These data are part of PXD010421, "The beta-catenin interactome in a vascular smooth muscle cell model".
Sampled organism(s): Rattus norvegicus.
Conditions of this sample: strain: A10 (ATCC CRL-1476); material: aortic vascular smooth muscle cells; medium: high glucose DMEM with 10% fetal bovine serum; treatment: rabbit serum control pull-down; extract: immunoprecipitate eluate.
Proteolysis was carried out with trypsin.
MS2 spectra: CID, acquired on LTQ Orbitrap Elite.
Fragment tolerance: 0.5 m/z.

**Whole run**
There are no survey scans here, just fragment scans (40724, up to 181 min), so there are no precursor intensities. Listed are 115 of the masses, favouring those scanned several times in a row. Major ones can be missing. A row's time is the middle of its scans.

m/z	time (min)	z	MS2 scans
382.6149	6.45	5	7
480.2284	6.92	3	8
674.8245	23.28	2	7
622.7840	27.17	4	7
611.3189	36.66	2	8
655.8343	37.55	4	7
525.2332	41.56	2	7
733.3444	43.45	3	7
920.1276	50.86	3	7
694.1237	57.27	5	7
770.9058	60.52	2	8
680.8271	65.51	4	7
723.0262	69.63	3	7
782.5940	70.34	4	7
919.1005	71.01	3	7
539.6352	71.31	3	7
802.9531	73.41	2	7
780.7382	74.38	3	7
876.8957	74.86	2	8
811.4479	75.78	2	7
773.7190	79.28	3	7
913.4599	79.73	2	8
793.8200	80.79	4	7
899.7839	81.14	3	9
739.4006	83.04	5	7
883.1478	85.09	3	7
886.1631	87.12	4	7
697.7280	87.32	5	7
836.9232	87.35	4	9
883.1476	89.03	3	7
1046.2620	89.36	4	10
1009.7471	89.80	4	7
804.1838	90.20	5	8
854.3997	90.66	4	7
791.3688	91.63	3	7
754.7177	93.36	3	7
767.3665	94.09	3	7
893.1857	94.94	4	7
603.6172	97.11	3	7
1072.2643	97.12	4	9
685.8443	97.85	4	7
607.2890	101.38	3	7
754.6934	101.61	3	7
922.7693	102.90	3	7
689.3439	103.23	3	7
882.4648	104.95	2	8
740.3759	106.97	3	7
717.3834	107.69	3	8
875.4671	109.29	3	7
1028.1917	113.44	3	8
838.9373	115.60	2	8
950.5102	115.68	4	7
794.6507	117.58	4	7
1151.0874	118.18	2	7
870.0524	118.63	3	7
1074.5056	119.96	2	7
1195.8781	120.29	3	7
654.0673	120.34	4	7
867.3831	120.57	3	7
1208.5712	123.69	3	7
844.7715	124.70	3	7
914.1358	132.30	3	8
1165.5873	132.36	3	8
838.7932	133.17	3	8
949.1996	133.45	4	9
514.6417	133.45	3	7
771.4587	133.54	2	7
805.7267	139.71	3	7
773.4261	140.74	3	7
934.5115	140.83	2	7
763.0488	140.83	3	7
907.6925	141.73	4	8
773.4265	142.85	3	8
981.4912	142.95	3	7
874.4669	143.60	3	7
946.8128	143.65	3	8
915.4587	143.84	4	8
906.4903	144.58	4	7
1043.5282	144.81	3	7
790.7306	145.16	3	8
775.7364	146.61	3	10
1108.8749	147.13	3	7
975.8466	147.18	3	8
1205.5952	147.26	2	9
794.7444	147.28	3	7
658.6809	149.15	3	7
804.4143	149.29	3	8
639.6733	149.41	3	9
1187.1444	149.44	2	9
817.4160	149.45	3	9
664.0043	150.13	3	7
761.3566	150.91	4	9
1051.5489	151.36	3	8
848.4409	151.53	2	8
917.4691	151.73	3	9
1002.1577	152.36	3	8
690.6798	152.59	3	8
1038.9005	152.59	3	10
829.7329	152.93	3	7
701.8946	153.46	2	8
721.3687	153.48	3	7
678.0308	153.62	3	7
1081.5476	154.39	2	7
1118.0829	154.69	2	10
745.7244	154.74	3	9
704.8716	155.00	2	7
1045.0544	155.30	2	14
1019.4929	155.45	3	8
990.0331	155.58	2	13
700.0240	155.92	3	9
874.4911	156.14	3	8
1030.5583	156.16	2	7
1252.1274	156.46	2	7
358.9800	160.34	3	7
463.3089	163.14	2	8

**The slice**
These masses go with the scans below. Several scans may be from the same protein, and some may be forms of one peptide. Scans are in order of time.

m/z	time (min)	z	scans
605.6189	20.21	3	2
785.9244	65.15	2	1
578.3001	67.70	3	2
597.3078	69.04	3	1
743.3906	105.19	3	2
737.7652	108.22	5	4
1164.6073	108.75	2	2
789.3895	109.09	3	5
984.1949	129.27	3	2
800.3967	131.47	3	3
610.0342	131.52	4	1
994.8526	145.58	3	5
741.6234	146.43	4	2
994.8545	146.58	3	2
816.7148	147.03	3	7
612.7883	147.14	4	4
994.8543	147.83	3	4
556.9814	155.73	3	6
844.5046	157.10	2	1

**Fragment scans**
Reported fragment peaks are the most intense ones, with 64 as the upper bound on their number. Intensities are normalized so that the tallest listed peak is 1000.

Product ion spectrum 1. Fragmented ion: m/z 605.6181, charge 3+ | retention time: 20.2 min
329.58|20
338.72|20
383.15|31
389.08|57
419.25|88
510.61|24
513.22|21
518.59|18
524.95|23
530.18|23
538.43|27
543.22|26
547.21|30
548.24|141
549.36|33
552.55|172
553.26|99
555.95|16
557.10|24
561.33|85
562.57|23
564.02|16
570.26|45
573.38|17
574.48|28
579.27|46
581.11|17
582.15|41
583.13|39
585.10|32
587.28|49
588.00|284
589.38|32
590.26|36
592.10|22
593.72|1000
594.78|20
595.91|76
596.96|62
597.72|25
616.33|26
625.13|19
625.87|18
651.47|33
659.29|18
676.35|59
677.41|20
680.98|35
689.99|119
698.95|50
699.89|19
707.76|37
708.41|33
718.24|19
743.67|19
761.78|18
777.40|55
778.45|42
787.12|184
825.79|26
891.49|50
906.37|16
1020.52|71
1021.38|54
Proposed peptide: ELGTLHEEETQEGSQK
Reliability: 0.99
Protein: UDP-glucose:glycoprotein glucosyltransferase 1 (Uggt1, Q9JLA3)
Ion assignments:
| m/z | ion |
|---|---|
| 419.25 | y4 |
| 548.24 | y5 |
| 549.36 | y5 M+1 |
| 561.33 | b10-H2O(2+) |
| 570.26 | b10(2+) |
| 676.35 | y6 |
| 677.41 | y6 M+1 |
| 689.99 | b12-H2O(2+) |
| 777.40 | y7 |
| 787.12 | y14(2+) |

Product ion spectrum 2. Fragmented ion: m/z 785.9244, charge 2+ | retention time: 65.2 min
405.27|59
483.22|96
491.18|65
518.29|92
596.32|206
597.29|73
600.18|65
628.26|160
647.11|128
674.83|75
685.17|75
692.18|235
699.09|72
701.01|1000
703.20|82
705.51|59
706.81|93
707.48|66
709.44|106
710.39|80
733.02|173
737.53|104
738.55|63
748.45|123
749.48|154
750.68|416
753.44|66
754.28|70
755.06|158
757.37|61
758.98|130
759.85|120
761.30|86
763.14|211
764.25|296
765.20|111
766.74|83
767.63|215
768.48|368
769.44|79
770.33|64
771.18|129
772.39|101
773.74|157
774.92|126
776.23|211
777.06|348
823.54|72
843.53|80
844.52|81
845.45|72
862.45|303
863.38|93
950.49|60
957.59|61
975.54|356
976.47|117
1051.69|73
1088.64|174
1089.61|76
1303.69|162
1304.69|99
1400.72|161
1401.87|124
Proposed peptide: [Carbamidomethyl]-IPSQLLNTELTER
Reliability: 0.85
Protein: Peroxidasin (Pxdn, A0A0G2JWB6)
Ion assignments:
| m/z | ion |
|---|---|
| 405.27 | y3 |
| 483.22 | b4 |
| 518.29 | y4 |
| 596.32 | b5 |
| 597.29 | b5 M+1 |
| 701.01 | y12(2+) |
| 709.44 | b6 |
| 748.45 | y6 |
| 777.06 | parent-H2O(2+) |
| 823.54 | b7 |
| 862.45 | y7 |
| 863.38 | y7 M+1 |
| 957.59 | y8-H2O |
| 975.54 | y8 |
| 976.47 | y8 M+1 |
| 1088.64 | y9 |
| 1089.61 | y9 M+1 |
| 1303.69 | y11 |
| 1304.69 | y11 M+1 |
| 1400.72 | y12 |
| 1401.87 | y12 M+1 |

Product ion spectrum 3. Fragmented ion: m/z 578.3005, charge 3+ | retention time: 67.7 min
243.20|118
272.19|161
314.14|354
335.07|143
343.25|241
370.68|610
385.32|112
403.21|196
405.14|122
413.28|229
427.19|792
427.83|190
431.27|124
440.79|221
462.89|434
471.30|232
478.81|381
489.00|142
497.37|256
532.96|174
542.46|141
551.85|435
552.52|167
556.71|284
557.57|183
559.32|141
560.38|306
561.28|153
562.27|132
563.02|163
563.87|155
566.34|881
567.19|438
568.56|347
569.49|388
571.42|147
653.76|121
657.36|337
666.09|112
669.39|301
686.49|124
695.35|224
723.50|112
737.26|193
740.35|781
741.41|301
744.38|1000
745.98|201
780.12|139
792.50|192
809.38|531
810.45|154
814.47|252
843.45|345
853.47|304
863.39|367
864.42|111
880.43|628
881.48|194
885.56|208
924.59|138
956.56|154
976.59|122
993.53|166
Proposed peptide: IEAINQAIANEYEVR
Reliability: 0.99
Protein: Protein FAM98A (Fam98a, Q5FWT1)
Ion assignments:
| m/z | ion |
|---|---|
| 243.20 | b2 |
| 314.14 | b3 |
| 370.68 | b7(2+) |
| 403.21 | y3 |
| 427.19 | b8(2+) or b4 |
| 440.79 | y7(2+) |
| 462.89 | b9(2+) |
| 497.37 | y8(2+) |
| 532.96 | y9(2+) |
| 566.34 | y4 |
| 567.19 | y4 M+1 |
| 653.76 | y11(2+) |
| 666.09 | b12(2+) |
| 669.39 | b6 |
| 695.35 | y5 |
| 740.35 | b7 |
| 741.41 | b7 M+1 |
| 745.98 | y13(2+) |
| 780.12 | b14(2+) |
| 809.38 | y6 |
| 853.47 | b8 |
| 880.43 | y7 |
| 881.48 | y7 M+1 |
| 924.59 | b9 |
| 993.53 | y8 |

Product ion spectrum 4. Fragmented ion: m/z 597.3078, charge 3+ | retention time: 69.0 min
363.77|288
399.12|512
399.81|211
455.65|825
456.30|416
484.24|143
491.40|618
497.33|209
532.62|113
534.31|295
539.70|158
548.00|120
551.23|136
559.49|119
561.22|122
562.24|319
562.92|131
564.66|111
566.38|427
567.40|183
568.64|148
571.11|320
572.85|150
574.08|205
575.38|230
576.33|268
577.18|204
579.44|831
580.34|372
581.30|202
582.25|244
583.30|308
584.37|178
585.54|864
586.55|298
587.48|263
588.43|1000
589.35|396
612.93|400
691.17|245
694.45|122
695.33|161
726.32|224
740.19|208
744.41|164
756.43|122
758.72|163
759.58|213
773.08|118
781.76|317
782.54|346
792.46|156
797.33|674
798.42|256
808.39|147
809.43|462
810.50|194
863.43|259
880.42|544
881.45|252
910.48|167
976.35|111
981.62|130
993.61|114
Proposed peptide: [Carbamidomethyl]-IEAINQAIANEYEVR
Reliability: 0.40
Alternatives: IE[Carbamidomethyl]AINQAIANEYEVR [0.20]
The fragments leave the site open.
Protein: Protein FAM98A (Fam98a, Q5FWT1), if the peptide is right
Ion assignments for the leading candidate:
| m/z | ion |
|---|---|
| 399.12 | b7(2+) |
| 455.65 | b8(2+) |
| 484.24 | b4 |
| 491.40 | b9(2+) |
| 497.33 | y8(2+) |
| 566.38 | y4 |
| 567.40 | y4 M+1 |
| 612.93 | b11(2+) |
| 694.45 | b12(2+) |
| 695.33 | y5 |
| 726.32 | b6 |
| 797.33 | b7 |
| 798.42 | b7 M+1 |
| 808.39 | b14(2+) |
| 809.43 | y6 |
| 880.42 | y7 |
| 881.45 | y7 M+1 |
| 910.48 | b8 |
| 981.62 | b9 |
| 993.61 | y8 |

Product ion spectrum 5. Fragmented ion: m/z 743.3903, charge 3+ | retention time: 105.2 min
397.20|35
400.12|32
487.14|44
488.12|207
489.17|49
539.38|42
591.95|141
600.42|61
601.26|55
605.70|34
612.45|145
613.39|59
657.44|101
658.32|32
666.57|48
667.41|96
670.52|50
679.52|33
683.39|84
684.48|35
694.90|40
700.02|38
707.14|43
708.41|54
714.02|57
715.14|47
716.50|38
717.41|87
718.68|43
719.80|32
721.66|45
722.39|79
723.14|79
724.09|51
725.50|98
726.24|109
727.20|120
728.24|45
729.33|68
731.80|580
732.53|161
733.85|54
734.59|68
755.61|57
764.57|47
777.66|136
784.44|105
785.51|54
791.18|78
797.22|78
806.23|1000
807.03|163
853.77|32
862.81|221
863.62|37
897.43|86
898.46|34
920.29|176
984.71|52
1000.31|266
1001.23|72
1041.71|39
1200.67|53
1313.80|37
Proposed peptide: QTC[Carbamidomethyl]DLGTLESLLLTAPDRPK
Reliability: 0.99
Protein: UDP-glucose:glycoprotein glucosyltransferase 1 (Uggt1, Q9JLA3)
Ion assignments:
| m/z | ion |
|---|---|
| 487.14 | b4-H2O |
| 488.12 | b4-NH3 |
| 489.17 | b4-NH3 M+1 |
| 612.45 | y5 |
| 613.39 | y5 M+1 |
| 657.44 | b12-H2O(2+) or b6-H2O |
| 667.41 | y18(3+) |
| 670.52 | y12(2+) |
| 683.39 | y6 |
| 684.48 | y6 M+1 |
| 727.20 | y13(2+) |
| 777.66 | y14(2+) |
| 784.44 | y7 |
| 785.51 | y7 M+1 |
| 806.23 | y15(2+) |
| 862.81 | y16(2+) |
| 897.43 | y8 |
| 898.46 | y8 M+1 |
| 920.29 | y17(2+) |
| 1000.31 | y18(2+) or b9-H2O |

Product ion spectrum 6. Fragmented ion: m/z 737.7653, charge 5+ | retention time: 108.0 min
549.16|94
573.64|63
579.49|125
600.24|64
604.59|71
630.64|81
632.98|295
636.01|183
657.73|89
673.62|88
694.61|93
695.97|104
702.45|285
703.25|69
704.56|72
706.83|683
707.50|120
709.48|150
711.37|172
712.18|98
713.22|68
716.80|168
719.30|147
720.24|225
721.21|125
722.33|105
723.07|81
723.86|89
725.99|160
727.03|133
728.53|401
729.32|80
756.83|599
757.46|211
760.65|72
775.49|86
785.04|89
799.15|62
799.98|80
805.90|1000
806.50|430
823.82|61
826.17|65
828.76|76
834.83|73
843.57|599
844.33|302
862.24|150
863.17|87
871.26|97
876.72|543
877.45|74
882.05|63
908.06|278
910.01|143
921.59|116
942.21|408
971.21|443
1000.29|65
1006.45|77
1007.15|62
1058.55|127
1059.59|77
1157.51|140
Proposed peptide: YPSSNPESPVVIFYSEIGHEEFSNIHHQLISK
Reliability: 0.90
Protein: UDP-glucose:glycoprotein glucosyltransferase 1 (Uggt1, Q9JLA3)
Ion assignments:
| m/z | ion |
|---|---|
| 549.16 | b5 |
| 702.45 | y18(3+) |
| 756.83 | y19(3+) |
| 805.90 | y20(3+) |
| 843.57 | y21(3+) |
| 862.24 | b8 or y7 |
| 876.72 | y22(3+) |
| 942.21 | y24(3+) or b9-NH3 |
| 1058.55 | b10 |
| 1059.59 | b10 M+1 |
| 1157.51 | b11 |

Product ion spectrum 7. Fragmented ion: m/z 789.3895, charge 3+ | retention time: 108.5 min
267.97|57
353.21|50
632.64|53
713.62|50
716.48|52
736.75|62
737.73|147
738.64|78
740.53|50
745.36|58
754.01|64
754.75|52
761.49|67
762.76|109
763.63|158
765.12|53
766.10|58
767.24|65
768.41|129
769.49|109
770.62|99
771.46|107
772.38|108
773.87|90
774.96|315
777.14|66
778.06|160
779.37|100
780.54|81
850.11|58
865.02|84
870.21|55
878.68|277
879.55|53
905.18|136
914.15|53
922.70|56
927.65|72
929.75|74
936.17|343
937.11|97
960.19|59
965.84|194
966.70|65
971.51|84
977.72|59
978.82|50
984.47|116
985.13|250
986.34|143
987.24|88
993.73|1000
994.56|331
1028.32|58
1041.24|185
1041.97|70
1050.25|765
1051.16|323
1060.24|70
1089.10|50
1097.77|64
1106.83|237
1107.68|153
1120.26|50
Proposed peptide: unassigned

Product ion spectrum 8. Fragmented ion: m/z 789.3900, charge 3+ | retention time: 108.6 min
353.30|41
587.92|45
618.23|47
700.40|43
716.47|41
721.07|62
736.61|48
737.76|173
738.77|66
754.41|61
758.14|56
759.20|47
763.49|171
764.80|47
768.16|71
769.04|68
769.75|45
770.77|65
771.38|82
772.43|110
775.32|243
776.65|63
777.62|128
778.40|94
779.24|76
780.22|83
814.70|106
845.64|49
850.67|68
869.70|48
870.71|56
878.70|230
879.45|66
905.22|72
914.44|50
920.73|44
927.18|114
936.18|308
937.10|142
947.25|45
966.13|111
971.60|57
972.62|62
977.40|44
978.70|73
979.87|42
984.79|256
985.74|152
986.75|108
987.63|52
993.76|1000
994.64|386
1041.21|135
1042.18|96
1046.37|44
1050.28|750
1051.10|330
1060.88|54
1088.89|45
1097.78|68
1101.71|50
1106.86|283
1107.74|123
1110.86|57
Proposed peptide: no reliable match

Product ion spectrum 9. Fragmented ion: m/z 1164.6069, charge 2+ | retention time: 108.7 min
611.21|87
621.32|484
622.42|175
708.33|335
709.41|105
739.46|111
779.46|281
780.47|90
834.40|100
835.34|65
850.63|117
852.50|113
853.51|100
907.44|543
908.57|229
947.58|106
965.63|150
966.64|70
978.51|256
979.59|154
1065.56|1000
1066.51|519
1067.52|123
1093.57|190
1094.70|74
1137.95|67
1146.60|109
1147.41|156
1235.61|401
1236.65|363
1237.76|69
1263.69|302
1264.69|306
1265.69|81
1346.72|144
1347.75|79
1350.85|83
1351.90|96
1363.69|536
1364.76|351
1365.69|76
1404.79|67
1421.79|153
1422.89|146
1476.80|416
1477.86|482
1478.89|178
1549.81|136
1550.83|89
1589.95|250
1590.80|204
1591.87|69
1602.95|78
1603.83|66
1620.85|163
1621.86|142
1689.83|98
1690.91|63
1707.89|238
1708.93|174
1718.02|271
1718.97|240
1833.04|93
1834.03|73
Proposed peptide: GPLLDDGALLQAVSAGAASPEFTK
Reliability: 0.99
Protein: Protein FAM98A (Fam98a, Q5FWT1)
Ion assignments:
| m/z | ion |
|---|---|
| 611.21 | b6 |
| 621.32 | y5 |
| 622.42 | y5 M+1 |
| 708.33 | y6 |
| 709.41 | y6 M+1 |
| 739.46 | b8 |
| 779.46 | y7 |
| 780.47 | y7 M+1 |
| 834.40 | b9-H2O |
| 835.34 | b9-H2O M+1 |
| 852.50 | b9 |
| 907.44 | y9 |
| 908.57 | y9 M+1 |
| 947.58 | b10-H2O |
| 965.63 | b10 |
| 966.64 | b10 M+1 |
| 978.51 | y10 |
| 979.59 | y10 M+1 |
| 1065.56 | y11 |
| 1066.51 | y11 M+1 |
| 1093.57 | b11 |
| 1094.70 | b11 M+1 |
| 1146.60 | b12-H2O or y12-H2O |
| 1235.61 | y13 |
| 1236.65 | y13 M+1 |
| 1263.69 | b13 |
| 1346.72 | y14-NH3 |
| 1347.75 | y14-NH3 M+1 |
| 1350.85 | b14 |
| 1363.69 | y14 |
| 1364.76 | y14 M+1 |
| 1404.79 | b15-NH3 |
| 1421.79 | b15 |
| 1422.89 | b15 M+1 |
| 1476.80 | y15 |
| 1549.81 | b17 |
| 1550.83 | b17 M+1 |
| 1589.95 | y16 |
| 1590.80 | y16 M+1 |
| 1602.95 | b18-H2O |
| 1620.85 | b18 |
| 1621.86 | b18 M+1 |
| 1689.83 | b19-H2O |
| 1707.89 | b19 |
| 1708.93 | b19 M+1 |
| 1718.02 | y18 |
| 1718.97 | y18 M+1 |
| 1833.04 | y19 |
| 1834.03 | y19 M+1 |

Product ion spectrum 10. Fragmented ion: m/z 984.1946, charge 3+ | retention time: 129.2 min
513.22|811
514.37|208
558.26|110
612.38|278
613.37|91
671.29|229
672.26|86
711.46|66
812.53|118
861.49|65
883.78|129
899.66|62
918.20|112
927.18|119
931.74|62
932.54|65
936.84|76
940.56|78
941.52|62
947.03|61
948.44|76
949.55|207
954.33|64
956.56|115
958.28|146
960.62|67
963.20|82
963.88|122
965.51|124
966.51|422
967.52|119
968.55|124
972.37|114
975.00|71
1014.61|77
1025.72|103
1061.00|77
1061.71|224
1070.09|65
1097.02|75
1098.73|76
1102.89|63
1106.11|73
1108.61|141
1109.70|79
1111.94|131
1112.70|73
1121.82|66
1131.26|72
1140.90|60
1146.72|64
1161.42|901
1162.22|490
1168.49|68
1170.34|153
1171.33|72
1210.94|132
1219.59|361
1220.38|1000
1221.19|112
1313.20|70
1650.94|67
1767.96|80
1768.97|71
Proposed peptide: [Carbamidomethyl]-VGSAADIPINISETDLSLLTATVVPPSGR
Reliability: 0.40
Protein: Filamin A (Flna, A0A8I5ZV49), if the peptide is right
Ion assignments:
| m/z | ion |
|---|---|
| 513.22 | y5 |
| 514.37 | y5 M+1 |
| 558.26 | b6 |
| 612.38 | y6 |
| 613.37 | y6 M+1 |
| 671.29 | b7 |
| 672.26 | b7 M+1 |
| 711.46 | y7 |
| 812.53 | y8 |
| 883.78 | y9 |
| 966.51 | y10-H2O |
| 967.52 | y10-H2O M+1 |
| 1025.72 | b20-H2O(2+) |
| 1070.09 | b21(2+) |
| 1108.61 | b11 |
| 1109.70 | b11 M+1 |
| 1111.94 | b22-H2O(2+) |
| 1140.90 | y22(2+) |
| 1161.42 | b23-H2O(2+) |
| 1170.34 | b23(2+) |
| 1210.94 | y12 or b24-H2O(2+) |
| 1219.59 | b24(2+) |

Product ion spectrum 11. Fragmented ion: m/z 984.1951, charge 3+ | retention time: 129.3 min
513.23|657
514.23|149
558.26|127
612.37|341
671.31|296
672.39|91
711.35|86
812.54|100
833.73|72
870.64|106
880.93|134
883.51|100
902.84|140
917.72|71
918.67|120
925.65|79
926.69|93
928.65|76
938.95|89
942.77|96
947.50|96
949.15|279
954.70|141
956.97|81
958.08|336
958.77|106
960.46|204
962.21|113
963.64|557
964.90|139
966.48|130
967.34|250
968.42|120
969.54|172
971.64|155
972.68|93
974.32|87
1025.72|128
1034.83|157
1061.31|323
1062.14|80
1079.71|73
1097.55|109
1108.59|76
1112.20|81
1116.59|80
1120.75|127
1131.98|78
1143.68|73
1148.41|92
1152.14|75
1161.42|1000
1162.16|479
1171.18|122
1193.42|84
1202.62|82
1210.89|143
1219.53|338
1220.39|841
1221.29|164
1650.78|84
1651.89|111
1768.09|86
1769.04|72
Proposed peptide: [Carbamidomethyl]-VGSAADIPINISETDLSLLTATVVPPSGR
Reliability: 0.40
Protein: Filamin A (Flna, A0A8I5ZV49), if the peptide is right
Ion assignments:
| m/z | ion |
|---|---|
| 513.23 | y5 |
| 514.23 | y5 M+1 |
| 558.26 | b6 |
| 612.37 | y6 |
| 671.31 | b7 |
| 672.39 | b7 M+1 |
| 711.35 | y7 |
| 812.54 | y8 |
| 883.51 | y9 |
| 918.67 | b18-H2O(2+) |
| 966.48 | y10-H2O |
| 969.54 | y19-H2O(2+) |
| 1025.72 | b20-H2O(2+) |
| 1034.83 | b20(2+) |
| 1061.31 | b21-H2O(2+) |
| 1079.71 | y11-H2O |
| 1097.55 | y11 |
| 1108.59 | b11 |
| 1120.75 | b22(2+) |
| 1161.42 | b23-H2O(2+) |
| 1210.89 | y12 or b24-H2O(2+) |
| 1219.53 | b24(2+) |

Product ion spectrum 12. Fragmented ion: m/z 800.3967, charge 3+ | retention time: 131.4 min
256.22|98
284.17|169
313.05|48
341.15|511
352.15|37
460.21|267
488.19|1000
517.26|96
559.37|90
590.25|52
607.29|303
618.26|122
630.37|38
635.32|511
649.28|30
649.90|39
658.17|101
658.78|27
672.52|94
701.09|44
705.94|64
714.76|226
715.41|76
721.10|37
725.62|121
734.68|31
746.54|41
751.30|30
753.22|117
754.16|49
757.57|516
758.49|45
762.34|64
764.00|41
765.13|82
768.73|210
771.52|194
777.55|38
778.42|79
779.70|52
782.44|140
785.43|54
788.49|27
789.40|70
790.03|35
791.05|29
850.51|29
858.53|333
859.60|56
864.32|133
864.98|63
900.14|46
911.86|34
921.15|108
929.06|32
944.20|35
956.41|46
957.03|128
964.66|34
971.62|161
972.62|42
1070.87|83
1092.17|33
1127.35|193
Proposed peptide: LDSNALHC[Carbamidomethyl]DC[Carbamidomethyl]EILWLADLLK
Reliability: 0.99
Protein: Peroxidasin (Pxdn, A0A0G2JWB6)
Ion assignments:
| m/z | ion |
|---|---|
| 488.19 | y4 |
| 559.37 | y5 |
| 607.29 | y10(2+) |
| 649.28 | b11-H2O(2+) |
| 658.17 | b11(2+) |
| 672.52 | y6 |
| 714.76 | b12(2+) |
| 751.30 | b7 |
| 771.52 | b13(2+) |
| 858.53 | y7 |
| 859.60 | y7 M+1 |
| 864.32 | b14(2+) |
| 921.15 | b15(2+) |
| 956.41 | b16(2+) |
| 971.62 | y8 |
| 972.62 | y8 M+1 |
| 1070.87 | b18(2+) |
| 1127.35 | b19(2+) |

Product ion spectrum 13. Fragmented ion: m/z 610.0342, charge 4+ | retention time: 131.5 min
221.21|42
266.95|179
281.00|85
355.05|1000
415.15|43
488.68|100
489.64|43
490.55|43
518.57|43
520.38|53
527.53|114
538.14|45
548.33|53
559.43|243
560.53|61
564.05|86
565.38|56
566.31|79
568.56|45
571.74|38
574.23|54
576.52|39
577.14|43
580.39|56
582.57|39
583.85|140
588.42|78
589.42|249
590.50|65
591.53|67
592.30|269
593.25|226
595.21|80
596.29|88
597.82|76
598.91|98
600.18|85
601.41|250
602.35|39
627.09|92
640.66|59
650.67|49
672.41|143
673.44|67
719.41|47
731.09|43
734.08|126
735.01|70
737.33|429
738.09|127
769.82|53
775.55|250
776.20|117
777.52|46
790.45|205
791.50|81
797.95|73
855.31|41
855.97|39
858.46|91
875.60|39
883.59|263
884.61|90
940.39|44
Proposed peptide: LDSNALHC[Carbamidomethyl]DC[Carbamidomethyl]EILWLADLLK + a calcium ion in place of two protons (+37.947 Da) (site open)
Reliability: 0.40
Protein: Peroxidasin (Pxdn, A0A0G2JWB6), if the peptide is right
Ion assignments:
| m/z | ion |
|---|---|
| 355.05 | y3-H2O |
| 559.43 | y5 |
| 560.53 | y5 M+1 |
| 596.29 | b6-H2O |
| 672.41 | y6 |
| 673.44 | y6 M+1 |
| 734.08 | b12(2+) |
| 737.33 | y18(3+) |
| 775.55 | y19(3+) |
| 790.45 | b13(2+) |
| 858.46 | y7 |
| 883.59 | b14(2+) |

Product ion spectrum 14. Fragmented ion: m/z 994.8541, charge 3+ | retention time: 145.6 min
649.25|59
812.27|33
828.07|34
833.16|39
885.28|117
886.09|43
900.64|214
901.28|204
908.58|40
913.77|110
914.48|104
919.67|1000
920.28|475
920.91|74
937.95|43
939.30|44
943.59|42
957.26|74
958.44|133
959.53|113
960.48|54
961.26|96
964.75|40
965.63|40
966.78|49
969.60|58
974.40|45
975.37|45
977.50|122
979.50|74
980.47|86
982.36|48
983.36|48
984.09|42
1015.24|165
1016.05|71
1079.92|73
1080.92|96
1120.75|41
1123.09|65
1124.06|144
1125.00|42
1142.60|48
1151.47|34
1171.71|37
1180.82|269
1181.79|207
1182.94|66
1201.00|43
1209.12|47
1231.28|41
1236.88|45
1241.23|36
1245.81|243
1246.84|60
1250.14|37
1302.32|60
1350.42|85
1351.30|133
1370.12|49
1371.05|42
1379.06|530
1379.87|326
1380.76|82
Proposed peptide: IIGPLEDSELFNQDDFH[Carbamidomethyl]LLENIILK
Reliability: 0.20
Alternatives: IIGPLEDSELFNQDDFHLLE[Carbamidomethyl]NIILK [0.05]; IIGPLEDSELFNQDD[Carbamidomethyl]FHLLENIILK [0.05]; IIGPLEDSELFNQD[Carbamidomethyl]DFHLLENIILK [0.05]
The fragments leave the site open.
Protein: UDP-glucose:glycoprotein glucosyltransferase 1 (Uggt1, Q9JLA3), if the peptide is right
Ion assignments for the leading candidate:
| m/z | ion |
|---|---|
| 828.07 | y13(2+) |
| 885.28 | y14(2+) |
| 900.64 | y22(3+) |
| 919.67 | y23(3+) |
| 958.44 | y15(2+) |
| 1015.24 | y16(2+) |
| 1123.09 | y18(2+) |
| 1180.82 | y19(2+) |
| 1350.42 | y22(2+) |
| 1379.06 | y23(2+) |

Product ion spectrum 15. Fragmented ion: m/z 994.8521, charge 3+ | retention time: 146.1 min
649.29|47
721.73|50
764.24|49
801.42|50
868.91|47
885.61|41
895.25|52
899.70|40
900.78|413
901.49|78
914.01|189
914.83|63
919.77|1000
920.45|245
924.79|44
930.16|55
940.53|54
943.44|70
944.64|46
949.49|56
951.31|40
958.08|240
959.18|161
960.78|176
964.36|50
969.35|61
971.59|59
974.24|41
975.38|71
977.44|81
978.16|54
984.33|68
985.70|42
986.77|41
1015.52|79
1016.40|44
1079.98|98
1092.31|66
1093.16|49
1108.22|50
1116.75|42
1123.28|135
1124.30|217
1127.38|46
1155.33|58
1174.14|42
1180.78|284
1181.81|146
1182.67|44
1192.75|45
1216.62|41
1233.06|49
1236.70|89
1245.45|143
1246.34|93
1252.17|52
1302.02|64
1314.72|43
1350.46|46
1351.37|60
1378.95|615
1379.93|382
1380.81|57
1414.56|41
Proposed peptide: no reliable match

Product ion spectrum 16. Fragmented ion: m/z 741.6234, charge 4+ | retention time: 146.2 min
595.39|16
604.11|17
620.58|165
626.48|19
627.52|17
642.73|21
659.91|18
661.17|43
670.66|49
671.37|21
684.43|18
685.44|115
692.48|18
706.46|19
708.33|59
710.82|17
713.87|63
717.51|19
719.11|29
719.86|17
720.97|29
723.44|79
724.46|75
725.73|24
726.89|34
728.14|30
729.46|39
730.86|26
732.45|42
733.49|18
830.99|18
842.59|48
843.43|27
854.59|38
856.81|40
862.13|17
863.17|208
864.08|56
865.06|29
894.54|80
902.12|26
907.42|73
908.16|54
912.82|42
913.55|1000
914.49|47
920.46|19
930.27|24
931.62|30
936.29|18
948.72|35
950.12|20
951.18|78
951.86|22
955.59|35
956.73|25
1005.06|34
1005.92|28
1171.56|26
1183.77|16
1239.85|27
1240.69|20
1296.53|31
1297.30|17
Proposed peptide: IIGPLEDSELFNQDDFHLLENIILK plus a calcium ion in place of two protons (+37.947 Da), site not determined
Reliability: 0.90
Protein: UDP-glucose:glycoprotein glucosyltransferase 1 (Uggt1, Q9JLA3)
Ion assignments:
| m/z | ion |
|---|---|
| 620.58 | y10(2+) or y15(3+) |
| 661.17 | b6 |
| 729.46 | y6 |
| 842.59 | y7 |
| 843.43 | y7 M+1 |
| 863.17 | b15(2+) or b8 |
| 913.55 | y23(3+) |
| 955.59 | y8 |
| 956.73 | y8 M+1 |
| 1005.06 | b17(2+) |

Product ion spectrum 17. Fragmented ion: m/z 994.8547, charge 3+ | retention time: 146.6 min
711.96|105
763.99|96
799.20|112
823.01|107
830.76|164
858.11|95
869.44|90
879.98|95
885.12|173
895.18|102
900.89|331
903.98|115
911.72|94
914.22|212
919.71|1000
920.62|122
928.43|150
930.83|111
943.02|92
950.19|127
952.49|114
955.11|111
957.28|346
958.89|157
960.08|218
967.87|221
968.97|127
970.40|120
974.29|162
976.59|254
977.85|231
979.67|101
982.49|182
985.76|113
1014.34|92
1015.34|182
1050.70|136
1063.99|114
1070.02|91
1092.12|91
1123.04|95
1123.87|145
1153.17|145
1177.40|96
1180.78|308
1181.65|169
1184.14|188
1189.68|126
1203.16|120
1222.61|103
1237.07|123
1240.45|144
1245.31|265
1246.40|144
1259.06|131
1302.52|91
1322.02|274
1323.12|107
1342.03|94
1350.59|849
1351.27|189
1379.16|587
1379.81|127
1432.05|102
Proposed peptide: unassigned

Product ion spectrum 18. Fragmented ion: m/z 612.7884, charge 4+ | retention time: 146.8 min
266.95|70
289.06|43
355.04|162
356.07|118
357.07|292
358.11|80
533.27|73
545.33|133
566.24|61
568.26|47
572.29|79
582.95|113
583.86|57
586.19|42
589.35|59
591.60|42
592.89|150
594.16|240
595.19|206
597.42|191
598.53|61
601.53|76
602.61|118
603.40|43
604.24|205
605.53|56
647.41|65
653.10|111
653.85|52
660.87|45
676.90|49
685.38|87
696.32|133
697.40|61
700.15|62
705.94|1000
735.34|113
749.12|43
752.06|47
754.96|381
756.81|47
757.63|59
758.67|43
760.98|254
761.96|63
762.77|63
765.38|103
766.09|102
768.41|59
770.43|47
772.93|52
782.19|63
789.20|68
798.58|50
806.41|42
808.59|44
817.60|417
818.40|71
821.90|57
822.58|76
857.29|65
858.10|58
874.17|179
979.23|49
Proposed peptide: WFSAPLLLEASEFLAEDSQEK with a calcium ion in place of two protons (+37.947 Da) (unlocalised)
Reliability: 0.90
Protein: UDP-glucose:glycoprotein glucosyltransferase 1 (Uggt1, Q9JLA3)
Ion assignments:
| m/z | ion |
|---|---|
| 660.87 | y11(2+) |
| 696.32 | y12(2+) |
| 735.34 | y6 |
| 760.98 | y13(2+) |
| 765.38 | b13(2+) |
| 806.41 | y7 |
| 817.60 | y14(2+) |
| 874.17 | y15(2+) |

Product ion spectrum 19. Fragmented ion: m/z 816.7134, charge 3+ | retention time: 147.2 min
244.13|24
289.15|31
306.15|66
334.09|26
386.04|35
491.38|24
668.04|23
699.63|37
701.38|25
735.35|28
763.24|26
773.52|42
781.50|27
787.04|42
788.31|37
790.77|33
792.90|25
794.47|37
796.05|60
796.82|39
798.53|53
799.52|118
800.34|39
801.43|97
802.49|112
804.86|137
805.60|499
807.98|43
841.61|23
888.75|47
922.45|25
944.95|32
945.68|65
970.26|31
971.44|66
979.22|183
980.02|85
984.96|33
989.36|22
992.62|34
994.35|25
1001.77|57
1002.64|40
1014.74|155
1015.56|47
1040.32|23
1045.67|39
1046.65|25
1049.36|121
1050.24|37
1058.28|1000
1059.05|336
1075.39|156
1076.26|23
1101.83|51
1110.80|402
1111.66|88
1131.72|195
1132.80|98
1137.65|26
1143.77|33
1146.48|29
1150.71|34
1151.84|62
Proposed peptide: no peptide assigned

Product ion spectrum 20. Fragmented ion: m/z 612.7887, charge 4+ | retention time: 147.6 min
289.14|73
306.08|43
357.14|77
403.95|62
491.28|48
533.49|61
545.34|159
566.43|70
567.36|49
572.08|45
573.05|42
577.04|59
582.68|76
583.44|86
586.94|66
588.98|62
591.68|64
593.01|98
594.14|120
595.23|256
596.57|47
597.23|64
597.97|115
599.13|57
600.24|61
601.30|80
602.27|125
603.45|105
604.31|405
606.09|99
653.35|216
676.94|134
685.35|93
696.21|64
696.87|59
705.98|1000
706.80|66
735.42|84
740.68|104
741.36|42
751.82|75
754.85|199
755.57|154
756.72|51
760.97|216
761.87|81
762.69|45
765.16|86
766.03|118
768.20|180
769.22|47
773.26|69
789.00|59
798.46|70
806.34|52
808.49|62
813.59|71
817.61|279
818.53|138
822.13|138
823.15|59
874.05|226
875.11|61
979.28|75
Same precursor as scan 18. A modification may sit on another residue here, which would move the fragments between the two sites. Recurring here: scan 18's y6, y7, y13(2+), y14(2+) and y15(2+).
Proposed peptide: WFSAPLLLEASEFLAEDSQEK with a potassium ion in place of a proton (+37.956 Da) (unlocalised)
Reliability: 0.90
Protein: UDP-glucose:glycoprotein glucosyltransferase 1 (Uggt1, Q9JLA3)
Ion assignments:
| m/z | ion |
|---|---|
| 306.08 | a2 |
| 491.28 | y4 |
| 606.09 | y5 |
| 735.42 | y6 |
| 760.97 | y13(2+) |
| 806.34 | y7 |
| 817.61 | y14(2+) |
| 822.13 | b14(2+) |
| 874.05 | y15(2+) |

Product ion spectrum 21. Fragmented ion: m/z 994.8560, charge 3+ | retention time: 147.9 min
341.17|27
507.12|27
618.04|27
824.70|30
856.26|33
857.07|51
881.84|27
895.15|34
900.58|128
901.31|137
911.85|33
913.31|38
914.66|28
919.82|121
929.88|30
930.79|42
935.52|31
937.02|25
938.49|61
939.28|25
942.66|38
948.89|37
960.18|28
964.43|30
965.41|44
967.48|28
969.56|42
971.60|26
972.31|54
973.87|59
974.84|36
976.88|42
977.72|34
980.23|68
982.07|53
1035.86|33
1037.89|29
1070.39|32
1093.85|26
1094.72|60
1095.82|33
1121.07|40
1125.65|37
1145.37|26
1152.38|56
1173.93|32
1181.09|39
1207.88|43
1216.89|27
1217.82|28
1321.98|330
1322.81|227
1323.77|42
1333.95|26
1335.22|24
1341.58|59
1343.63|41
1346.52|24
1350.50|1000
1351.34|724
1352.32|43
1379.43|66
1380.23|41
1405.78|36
Proposed peptide: [Carbamidomethyl]-IIGPLEDSELFNQDDFHLLENIILK
Reliability: 0.35
Protein: UDP-glucose:glycoprotein glucosyltransferase 1 (Uggt1, Q9JLA3), if the peptide is right
Ion assignments:
| m/z | ion |
|---|---|
| 341.17 | b3 |
| 900.58 | y23(3+) |
| 1094.72 | y18(2+) |
| 1321.98 | y22(2+) |
| 1350.50 | y23(2+) |

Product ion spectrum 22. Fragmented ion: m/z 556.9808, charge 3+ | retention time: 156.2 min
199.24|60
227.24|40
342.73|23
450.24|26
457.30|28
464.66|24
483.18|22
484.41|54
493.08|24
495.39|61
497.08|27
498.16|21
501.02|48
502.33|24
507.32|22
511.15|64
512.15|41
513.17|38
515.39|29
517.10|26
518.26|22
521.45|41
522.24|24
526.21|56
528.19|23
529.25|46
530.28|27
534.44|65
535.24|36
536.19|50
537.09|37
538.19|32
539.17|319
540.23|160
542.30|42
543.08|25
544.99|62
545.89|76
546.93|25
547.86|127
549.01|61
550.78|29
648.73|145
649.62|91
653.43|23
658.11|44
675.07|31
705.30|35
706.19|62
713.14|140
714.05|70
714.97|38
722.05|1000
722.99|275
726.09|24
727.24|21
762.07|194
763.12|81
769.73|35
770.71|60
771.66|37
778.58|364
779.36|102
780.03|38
Proposed peptide: unknown

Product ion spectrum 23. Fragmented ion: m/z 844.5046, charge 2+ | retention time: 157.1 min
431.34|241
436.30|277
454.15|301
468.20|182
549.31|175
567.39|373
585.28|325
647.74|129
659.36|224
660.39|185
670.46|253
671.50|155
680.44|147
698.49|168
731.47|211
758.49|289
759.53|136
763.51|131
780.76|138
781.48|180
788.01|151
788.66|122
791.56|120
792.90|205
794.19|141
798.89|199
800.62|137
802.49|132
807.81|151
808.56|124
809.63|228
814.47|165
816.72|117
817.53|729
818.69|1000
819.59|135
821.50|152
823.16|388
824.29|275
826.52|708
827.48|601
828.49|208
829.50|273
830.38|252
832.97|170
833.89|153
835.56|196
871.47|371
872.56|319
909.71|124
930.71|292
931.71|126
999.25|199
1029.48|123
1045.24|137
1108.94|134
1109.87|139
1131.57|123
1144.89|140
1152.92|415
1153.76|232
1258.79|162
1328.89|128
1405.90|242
Proposed peptide: no reliable match

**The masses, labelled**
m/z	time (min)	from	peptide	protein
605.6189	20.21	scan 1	ELGTLHEEETQEGSQK	Uggt1
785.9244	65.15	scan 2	[Carbamidomethyl]-IPSQLLNTELTER	Pxdn
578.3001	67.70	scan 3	IEAINQAIANEYEVR	Fam98a
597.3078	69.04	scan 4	[Carbamidomethyl]-IEAINQAIANEYEVR (only a guess)	Fam98a, if the peptide is right
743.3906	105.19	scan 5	QTC[Carbamidomethyl]DLGTLESLLLTAPDRPK	Uggt1
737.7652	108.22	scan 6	YPSSNPESPVVIFYSEIGHEEFSNIHHQLISK	Uggt1
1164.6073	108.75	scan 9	GPLLDDGALLQAVSAGAASPEFTK	Fam98a
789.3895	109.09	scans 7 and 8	no label	-
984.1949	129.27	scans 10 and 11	[Carbamidomethyl]-VGSAADIPINISETDLSLLTATVVPPSGR (only a guess)	Flna, if the peptide is right
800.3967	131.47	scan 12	LDSNALHC[Carbamidomethyl]DC[Carbamidomethyl]EILWLADLLK	Pxdn
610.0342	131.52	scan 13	LDSNALHC[Carbamidomethyl]DC[Carbamidomethyl]EILWLADLLK with a calcium ion in place of two protons (+37.947 Da); the site is not settled (only a guess)	Pxdn, if the peptide is right
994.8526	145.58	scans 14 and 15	IIGPLEDSELFNQDDFH[Carbamidomethyl]LLENIILK (only a guess)	Uggt1, if the peptide is right
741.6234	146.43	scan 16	IIGPLEDSELFNQDDFHLLENIILK with a calcium ion in place of two protons (+37.947 Da) (unlocalised)	Uggt1
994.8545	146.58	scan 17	no label	-
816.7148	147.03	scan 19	no label	-
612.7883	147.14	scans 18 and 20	WFSAPLLLEASEFLAEDSQEK with a calcium ion in place of two protons (+37.947 Da); the site is not settled	Uggt1
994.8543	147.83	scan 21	[Carbamidomethyl]-IIGPLEDSELFNQDDFHLLENIILK (only a guess)	Uggt1, if the peptide is right
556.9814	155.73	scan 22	no label	-
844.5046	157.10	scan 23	no label	-

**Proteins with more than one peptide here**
- Scans 1, 5, 6, 16, 18 and 20: 5 peptides of UDP-glucose:glycoprotein glucosyltransferase 1 (Uggt1, Q9JLA3). These scans cover residues 55-75, 157-176, 186-217, 899-923 and 1532-1547 of its 1551 residues. Scans 14 and 21 may belong here too.
- Scans 2 and 12: 2 peptides of Peroxidasin (Pxdn, A0A0G2JWB6). These scans cover residues 186-205 and 1127-1139 of its 1475 residues. Scan 13 may belong here too.
- Scans 3 and 9: 2 peptides of Protein FAM98A (Fam98a, Q5FWT1). These scans cover residues 21-44 and 204-218 of its 515 residues. Scan 4 may belong here too.